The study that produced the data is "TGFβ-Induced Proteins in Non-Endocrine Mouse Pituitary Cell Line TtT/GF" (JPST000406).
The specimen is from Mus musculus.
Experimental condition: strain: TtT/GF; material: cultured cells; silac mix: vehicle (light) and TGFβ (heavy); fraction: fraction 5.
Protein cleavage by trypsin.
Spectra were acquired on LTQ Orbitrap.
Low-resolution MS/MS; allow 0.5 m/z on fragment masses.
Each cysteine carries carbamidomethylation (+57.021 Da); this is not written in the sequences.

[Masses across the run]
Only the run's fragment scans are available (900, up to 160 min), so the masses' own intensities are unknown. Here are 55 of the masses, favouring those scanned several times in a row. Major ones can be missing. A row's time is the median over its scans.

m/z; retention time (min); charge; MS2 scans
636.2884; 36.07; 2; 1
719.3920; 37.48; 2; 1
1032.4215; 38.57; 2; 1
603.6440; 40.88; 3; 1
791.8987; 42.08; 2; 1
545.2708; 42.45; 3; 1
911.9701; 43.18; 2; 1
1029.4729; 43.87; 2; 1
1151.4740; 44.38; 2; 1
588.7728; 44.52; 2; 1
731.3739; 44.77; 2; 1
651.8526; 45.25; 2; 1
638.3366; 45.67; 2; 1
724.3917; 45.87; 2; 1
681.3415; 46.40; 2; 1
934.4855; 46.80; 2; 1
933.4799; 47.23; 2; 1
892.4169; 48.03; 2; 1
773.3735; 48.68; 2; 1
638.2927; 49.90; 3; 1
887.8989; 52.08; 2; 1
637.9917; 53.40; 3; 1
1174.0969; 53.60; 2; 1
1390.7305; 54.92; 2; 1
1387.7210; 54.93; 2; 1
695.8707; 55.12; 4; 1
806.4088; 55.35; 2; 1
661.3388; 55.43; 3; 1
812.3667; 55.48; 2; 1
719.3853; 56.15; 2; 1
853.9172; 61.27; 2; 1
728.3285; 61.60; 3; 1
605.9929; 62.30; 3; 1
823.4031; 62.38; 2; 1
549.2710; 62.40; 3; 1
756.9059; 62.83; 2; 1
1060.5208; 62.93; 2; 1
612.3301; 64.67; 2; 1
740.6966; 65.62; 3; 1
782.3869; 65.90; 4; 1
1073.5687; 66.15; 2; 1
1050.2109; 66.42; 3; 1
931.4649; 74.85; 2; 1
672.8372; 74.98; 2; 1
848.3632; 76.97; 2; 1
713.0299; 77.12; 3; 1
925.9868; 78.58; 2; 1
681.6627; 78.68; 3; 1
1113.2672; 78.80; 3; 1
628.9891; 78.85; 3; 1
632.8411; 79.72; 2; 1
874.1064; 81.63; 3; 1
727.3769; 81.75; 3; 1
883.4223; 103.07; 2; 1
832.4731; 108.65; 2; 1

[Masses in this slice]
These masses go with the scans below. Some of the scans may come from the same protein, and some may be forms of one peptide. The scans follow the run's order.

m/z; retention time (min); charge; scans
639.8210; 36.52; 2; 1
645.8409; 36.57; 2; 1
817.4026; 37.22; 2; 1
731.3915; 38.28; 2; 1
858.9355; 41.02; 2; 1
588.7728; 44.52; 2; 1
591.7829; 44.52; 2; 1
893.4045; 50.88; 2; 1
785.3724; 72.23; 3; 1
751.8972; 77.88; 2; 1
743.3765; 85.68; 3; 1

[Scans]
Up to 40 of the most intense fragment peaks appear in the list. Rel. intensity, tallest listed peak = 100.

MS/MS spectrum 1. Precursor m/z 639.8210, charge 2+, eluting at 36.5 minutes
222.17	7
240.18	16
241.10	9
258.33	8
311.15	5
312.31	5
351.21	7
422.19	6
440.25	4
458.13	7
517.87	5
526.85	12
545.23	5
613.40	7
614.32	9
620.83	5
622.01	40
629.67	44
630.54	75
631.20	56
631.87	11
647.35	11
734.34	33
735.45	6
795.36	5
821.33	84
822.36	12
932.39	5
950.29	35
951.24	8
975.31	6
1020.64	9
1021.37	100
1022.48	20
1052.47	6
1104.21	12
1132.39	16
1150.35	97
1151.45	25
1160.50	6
Ion assignments: {"y_5": 647.35, "y_6": 734.34, "y_7": 821.33, "y_8": 950.29, "y_9": 1021.37, "y_10": 1150.35, "b_2": 258.33, "b_4": 458.13, "b_5": 545.23, "b_9": 975.31, "b_10": 1104.21, "y_8-H2O": 932.39, "y_10-H2O": 1132.39, "b_2-H2O": 240.18, "b_3-H2O": 311.15, "b_4-H2O": 440.25, "b_6-H2O": 614.32, "precursor-H2O++": 630.54, "y_6 isotope": 735.45, "y_7 isotope": 822.36, "y_8 isotope": 951.24, "y_9 isotope": 1022.48, "y_10 isotope": 1151.45}
Ranking:
1) KEAESSPFVER [99%]

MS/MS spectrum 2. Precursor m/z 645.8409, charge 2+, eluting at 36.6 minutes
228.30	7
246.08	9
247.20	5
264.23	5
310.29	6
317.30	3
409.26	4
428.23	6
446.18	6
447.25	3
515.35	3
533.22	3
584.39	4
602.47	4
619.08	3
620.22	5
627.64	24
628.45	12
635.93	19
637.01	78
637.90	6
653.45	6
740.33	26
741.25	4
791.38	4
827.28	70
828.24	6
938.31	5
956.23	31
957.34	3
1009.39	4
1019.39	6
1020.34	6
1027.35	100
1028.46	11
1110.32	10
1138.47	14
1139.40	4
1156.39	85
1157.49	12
Ion assignments: {"y_3": 409.26, "y_6": 740.33, "y_7": 827.28, "y_8": 956.23, "y_9": 1027.35, "y_10": 1156.39, "b_2": 264.23, "b_10": 1110.32, "y_8-H2O": 938.31, "y_9-H2O": 1009.39, "y_10-H2O": 1138.47, "b_2-H2O": 246.08, "b_4-H2O": 446.18, "b_5-H2O": 533.22, "b_6-H2O": 620.22, "precursor-H2O++": 637.01, "y_6 isotope": 741.25, "y_7 isotope": 828.24, "y_8 isotope": 957.34, "y_9 isotope": 1028.46, "y_10 isotope": 1157.49}
Ranking:
1) K(+6)EAESSPFVER(+6) [99%]

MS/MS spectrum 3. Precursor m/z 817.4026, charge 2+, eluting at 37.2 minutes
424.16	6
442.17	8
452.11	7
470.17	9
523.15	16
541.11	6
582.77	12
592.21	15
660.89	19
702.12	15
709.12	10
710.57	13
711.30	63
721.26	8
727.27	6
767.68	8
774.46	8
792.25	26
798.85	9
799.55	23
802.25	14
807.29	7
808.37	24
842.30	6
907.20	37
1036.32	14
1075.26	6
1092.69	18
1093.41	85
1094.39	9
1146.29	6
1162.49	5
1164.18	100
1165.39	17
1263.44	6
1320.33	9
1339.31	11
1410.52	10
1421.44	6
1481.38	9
Ion assignments: {"y_5": 592.21, "y_6": 721.26, "y_7": 792.25, "y_8": 907.20, "y_9": 1036.32, "y_10": 1093.41, "y_11": 1164.18, "y_11++": 582.77, "y_12": 1263.44, "y_13": 1320.33, "y_13++": 660.89, "y_14": 1421.44, "y_14++": 711.30, "y_15++": 767.68, "b_5": 470.17, "b_6": 541.11, "b_8": 727.27, "b_9": 842.30, "b_13": 1339.31, "b_14": 1410.52, "b_15": 1481.38, "y_10-H2O": 1075.26, "y_11-H2O": 1146.29, "b_5-H2O": 452.11, "b_6-H2O": 523.15, "b_8-H2O": 709.12, "a_5": 442.17, "precursor-H2O++": 808.37, "y_10 isotope": 1094.39}
Ranking:
1) VLTGVAGEDAECHAAK(+6) [99%]

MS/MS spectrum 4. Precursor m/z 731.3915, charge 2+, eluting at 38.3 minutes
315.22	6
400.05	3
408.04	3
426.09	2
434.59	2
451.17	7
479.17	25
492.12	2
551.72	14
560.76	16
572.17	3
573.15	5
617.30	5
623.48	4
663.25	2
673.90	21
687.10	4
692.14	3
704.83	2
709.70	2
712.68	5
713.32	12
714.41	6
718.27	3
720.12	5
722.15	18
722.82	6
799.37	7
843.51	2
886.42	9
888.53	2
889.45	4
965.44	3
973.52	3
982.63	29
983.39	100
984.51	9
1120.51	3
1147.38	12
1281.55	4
Ion assignments: {"y_2": 315.22, "y_4": 573.15, "y_6": 799.37, "y_6++": 400.05, "y_7": 886.42, "y_8": 983.39, "y_8++": 492.12, "y_9": 1120.51, "y_9++": 560.76, "y_10++": 617.30, "y_11++": 673.90, "b_4": 479.17, "b_6": 663.25, "b_8": 889.45, "b_10": 1147.38, "b_11": 1281.55, "y_8-H2O": 965.44, "y_9-H2O++": 551.72, "a_4": 451.17, "precursor-H2O++": 722.15, "y_8 isotope": 984.51}
Ranking:
1) DLLHPSPEEEK(+6)R(+6) [99%]

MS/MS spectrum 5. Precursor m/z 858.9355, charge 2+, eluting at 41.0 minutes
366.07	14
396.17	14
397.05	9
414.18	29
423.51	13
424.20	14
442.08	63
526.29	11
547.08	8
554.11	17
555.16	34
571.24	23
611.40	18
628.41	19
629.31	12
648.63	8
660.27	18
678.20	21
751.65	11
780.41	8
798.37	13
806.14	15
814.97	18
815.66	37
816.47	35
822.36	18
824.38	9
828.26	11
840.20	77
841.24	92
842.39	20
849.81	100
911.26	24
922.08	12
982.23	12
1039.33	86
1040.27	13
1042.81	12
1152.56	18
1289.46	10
Ion assignments: {"y_7": 824.38, "y_8": 911.26, "y_9": 982.23, "y_10": 1039.33, "y_11": 1152.56, "y_12": 1289.46, "b_6": 678.20, "b_5-H2O": 547.08, "b_6-H2O": 660.27, "precursor-H2O++": 849.81, "y_10 isotope": 1040.27}
Ranking:
1) EAVQHLGASANLSEER(+6) [90%]

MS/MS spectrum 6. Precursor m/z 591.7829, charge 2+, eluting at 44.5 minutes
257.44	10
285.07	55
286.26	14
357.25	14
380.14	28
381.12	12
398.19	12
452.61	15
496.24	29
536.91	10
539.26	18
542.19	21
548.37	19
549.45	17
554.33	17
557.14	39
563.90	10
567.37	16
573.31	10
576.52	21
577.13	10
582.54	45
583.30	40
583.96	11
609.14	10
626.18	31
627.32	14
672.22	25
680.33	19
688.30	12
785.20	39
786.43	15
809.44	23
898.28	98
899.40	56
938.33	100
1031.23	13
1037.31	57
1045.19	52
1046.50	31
Ion assignments: {"y_4": 557.14, "y_5": 672.22, "y_6": 785.20, "y_7": 898.28, "y_8": 1045.19, "b_2": 285.07, "b_3": 398.19, "b_5": 626.18, "b_3-H2O": 380.14, "precursor-H2O++": 582.54, "b_5 isotope": 627.32, "y_7 isotope": 899.40}
Ranking:
1) HFILDECDK(+6) [99%]

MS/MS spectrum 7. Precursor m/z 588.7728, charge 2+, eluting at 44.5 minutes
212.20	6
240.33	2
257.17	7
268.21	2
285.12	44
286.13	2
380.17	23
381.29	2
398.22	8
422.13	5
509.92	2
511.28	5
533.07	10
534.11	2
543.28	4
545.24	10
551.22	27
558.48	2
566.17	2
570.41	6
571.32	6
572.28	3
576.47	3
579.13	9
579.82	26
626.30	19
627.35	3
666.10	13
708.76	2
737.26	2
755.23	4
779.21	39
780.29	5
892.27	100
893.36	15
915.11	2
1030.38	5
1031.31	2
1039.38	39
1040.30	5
Relative to scan 6, the neutral mass is about 6.02 Da lighter. Shared peaks include scan 6's b_2, b_3 and b_5. Moved by the same mass: scan 6's y_4 to 551.22, y_5 to 666.10, y_6 to 779.21, y_7 to 892.27, y_8 to 1039.38.
Ion assignments: {"y_3": 422.13, "y_4": 551.22, "y_5": 666.10, "y_6": 779.21, "y_7": 892.27, "y_8": 1039.38, "b_2": 285.12, "b_3": 398.22, "b_4": 511.28, "b_5": 626.30, "b_6": 755.23, "b_8": 1030.38, "y_4-H2O": 533.07, "b_3-H2O": 380.17, "a_2": 257.17, "precursor-H2O++": 579.82, "b_3-H2O isotope": 381.29, "b_5 isotope": 627.35, "y_6 isotope": 780.29, "y_7 isotope": 893.36, "b_8 isotope": 1031.31, "y_8 isotope": 1040.30}
Ranking:
1) HFILDECDK [99%]

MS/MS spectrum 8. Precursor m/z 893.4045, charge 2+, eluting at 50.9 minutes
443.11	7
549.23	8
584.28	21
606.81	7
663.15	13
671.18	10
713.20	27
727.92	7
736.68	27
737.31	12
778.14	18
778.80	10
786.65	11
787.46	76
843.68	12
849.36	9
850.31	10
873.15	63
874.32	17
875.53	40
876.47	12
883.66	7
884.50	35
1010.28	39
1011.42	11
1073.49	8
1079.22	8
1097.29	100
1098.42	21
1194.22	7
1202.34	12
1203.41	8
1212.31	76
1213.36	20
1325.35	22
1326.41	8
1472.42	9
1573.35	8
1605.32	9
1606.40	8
Ion assignments: {"y_4": 584.28, "y_5": 713.20, "y_6": 873.15, "y_7": 1010.28, "y_8": 1097.29, "y_8++": 549.23, "y_9": 1212.31, "y_9++": 606.81, "y_10": 1325.35, "y_10++": 663.15, "y_11": 1472.42, "y_11++": 736.68, "y_12++": 787.46, "y_13++": 843.68, "b_9": 1073.49, "b_10": 1202.34, "y_8-H2O": 1079.22, "y_9-H2O": 1194.22, "y_11-H2O++": 727.92, "b_4-H2O": 443.11, "b_6-H2O": 671.18, "precursor-H2O++": 884.50, "y_6 isotope": 874.32, "y_7 isotope": 1011.42, "y_8 isotope": 1098.42, "b_10 isotope": 1203.41, "y_9 isotope": 1213.36, "y_10 isotope": 1326.41}
Ranking:
1) VLTFLDSHCECNER(+6) [99%]

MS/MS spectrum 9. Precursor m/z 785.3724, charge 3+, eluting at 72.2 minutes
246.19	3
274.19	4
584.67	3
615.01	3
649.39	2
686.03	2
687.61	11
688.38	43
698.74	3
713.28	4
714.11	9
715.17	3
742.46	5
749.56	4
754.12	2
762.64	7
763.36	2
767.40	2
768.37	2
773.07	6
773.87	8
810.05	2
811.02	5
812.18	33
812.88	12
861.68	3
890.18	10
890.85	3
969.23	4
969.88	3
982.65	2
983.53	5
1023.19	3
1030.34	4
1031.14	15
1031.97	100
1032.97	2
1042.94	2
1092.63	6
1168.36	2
Ion assignments: {"y_11++": 698.74, "y_13++": 812.18, "y_15++": 890.18, "y_16++": 983.53, "y_17++": 1031.97, "y_17+++": 688.38, "b_2-H2O": 274.19, "b_6-H2O": 713.28, "b_18-H2O++": 1092.63}
Ranking:
1) QYPWGVVQVENENHCDFVK(+6) [99%]

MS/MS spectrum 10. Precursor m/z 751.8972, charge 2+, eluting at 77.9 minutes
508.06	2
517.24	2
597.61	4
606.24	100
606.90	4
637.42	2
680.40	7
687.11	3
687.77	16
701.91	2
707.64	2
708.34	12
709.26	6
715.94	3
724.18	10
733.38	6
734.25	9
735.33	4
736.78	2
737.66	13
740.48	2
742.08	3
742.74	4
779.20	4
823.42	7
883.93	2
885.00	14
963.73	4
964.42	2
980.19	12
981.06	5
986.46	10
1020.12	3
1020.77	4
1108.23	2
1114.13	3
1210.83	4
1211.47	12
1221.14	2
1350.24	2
Ion assignments: {"y_4": 508.06, "y_5": 637.42, "y_6": 724.18, "y_7": 823.42, "y_8": 986.46, "y_10": 1211.47, "y_10++": 606.24, "y_11++": 687.77, "b_5": 517.24, "b_7": 779.20, "b_10": 1108.23, "precursor-H2O++": 742.74}
Ranking:
1) AGYPQYVSEILEK(+6) [99%]

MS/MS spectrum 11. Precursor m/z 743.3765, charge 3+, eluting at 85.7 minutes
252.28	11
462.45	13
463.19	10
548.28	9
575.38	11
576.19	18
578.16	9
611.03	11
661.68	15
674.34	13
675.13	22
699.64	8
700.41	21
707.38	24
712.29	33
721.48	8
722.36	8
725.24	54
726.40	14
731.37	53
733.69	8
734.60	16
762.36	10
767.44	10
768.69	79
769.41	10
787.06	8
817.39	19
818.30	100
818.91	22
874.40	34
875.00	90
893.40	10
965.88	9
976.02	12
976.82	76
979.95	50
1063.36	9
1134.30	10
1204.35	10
Ion assignments: {"y_2": 252.28, "y_6": 762.36, "y_7": 893.40, "y_9": 1063.36, "y_10": 1134.30, "y_12++": 661.68, "y_13++": 712.29, "y_14++": 768.69, "y_15++": 818.30, "y_16++": 875.00, "y_18++": 976.82, "b_10++": 548.28, "b_14++": 733.69, "b_4-NH3": 463.19, "b_5-H2O": 575.38, "b_5-NH3": 576.19, "b_6-H2O": 674.34, "b_14-H2O++": 725.24, "b_18-H2O++": 979.95}
Ranking:
1) QFGFIVLTTSAGIMDHEEAR(+6) [99%]

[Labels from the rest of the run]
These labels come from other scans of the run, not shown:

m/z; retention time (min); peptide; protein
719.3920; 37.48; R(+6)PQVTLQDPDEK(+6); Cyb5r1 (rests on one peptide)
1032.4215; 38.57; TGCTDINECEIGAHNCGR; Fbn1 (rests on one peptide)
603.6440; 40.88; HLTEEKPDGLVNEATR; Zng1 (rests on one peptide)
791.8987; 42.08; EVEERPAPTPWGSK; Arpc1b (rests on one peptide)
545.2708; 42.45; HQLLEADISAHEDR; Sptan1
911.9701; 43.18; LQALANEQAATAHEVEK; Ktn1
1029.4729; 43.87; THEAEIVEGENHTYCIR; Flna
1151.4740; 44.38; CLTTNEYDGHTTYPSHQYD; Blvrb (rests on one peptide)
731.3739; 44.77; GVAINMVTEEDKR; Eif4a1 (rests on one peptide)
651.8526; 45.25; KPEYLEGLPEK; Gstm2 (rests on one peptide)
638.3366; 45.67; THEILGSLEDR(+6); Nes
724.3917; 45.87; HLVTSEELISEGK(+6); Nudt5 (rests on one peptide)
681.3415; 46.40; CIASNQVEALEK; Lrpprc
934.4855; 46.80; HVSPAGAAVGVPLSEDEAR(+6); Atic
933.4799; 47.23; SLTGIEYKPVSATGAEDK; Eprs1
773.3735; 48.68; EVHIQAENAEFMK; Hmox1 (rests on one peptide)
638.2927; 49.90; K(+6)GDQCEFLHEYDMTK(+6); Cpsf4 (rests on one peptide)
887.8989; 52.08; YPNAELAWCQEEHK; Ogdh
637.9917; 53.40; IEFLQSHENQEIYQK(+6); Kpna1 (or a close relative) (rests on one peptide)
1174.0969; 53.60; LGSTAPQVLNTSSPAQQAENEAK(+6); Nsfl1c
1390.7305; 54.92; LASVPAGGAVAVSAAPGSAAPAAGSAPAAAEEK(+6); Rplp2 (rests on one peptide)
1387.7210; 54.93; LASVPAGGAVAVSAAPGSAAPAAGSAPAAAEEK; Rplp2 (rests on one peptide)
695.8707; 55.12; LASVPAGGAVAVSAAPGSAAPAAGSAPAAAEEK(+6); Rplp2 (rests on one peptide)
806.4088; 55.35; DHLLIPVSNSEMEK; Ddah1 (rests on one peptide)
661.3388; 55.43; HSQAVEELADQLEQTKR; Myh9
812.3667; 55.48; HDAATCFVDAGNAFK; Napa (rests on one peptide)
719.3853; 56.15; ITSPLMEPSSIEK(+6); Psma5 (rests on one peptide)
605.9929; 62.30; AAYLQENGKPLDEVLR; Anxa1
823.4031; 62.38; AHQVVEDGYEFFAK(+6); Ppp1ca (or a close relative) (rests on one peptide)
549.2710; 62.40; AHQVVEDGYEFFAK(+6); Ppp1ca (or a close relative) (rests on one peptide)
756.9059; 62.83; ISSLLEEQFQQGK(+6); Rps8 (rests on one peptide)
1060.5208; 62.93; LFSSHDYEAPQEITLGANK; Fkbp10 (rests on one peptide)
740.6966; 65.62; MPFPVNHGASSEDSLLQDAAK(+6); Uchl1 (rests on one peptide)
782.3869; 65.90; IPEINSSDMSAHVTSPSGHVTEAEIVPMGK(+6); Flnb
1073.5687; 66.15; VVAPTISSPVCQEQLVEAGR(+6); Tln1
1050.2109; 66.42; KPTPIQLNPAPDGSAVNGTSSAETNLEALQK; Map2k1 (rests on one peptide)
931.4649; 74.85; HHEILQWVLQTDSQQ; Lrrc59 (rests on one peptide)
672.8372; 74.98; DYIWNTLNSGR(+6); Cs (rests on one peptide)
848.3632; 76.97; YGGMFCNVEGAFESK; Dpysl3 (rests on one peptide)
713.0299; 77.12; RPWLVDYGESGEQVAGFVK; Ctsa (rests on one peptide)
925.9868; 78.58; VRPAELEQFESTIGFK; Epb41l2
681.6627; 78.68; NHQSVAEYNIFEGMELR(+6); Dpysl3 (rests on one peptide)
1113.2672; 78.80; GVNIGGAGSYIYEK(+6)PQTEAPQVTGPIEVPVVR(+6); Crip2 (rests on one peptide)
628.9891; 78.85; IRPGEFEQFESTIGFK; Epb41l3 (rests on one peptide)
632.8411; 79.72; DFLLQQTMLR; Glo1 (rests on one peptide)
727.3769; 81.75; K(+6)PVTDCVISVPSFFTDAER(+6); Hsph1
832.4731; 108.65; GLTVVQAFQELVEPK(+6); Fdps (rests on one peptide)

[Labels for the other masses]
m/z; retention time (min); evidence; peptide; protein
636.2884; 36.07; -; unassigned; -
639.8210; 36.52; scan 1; KEAESSPFVER; Hsp90b1
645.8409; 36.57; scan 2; K(+6)EAESSPFVER(+6); Hsp90b1
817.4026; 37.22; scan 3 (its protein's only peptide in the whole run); VLTGVAGEDAECHAAK(+6); Ipo7 (rests on one peptide)
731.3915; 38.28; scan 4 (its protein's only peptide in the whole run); DLLHPSPEEEK(+6)R(+6); Rps27 (rests on one peptide)
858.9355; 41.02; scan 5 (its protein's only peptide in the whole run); EAVQHLGASANLSEER(+6); Commd5 (rests on one peptide)
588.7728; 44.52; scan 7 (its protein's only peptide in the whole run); HFILDECDK; Ddx39b (rests on one peptide)
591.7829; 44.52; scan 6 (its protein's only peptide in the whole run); HFILDECDK(+6); Ddx39b (rests on one peptide)
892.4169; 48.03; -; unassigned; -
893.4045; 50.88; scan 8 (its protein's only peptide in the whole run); VLTFLDSHCECNER(+6); Galnt2 (rests on one peptide)
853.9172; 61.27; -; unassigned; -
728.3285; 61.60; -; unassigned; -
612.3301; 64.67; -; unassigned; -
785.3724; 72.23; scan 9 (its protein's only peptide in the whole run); QYPWGVVQVENENHCDFVK(+6); Septin11 (or a close relative) (rests on one peptide)
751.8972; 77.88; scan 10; AGYPQYVSEILEK(+6); Lrpprc
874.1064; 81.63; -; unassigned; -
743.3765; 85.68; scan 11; QFGFIVLTTSAGIMDHEEAR(+6); Rps15a
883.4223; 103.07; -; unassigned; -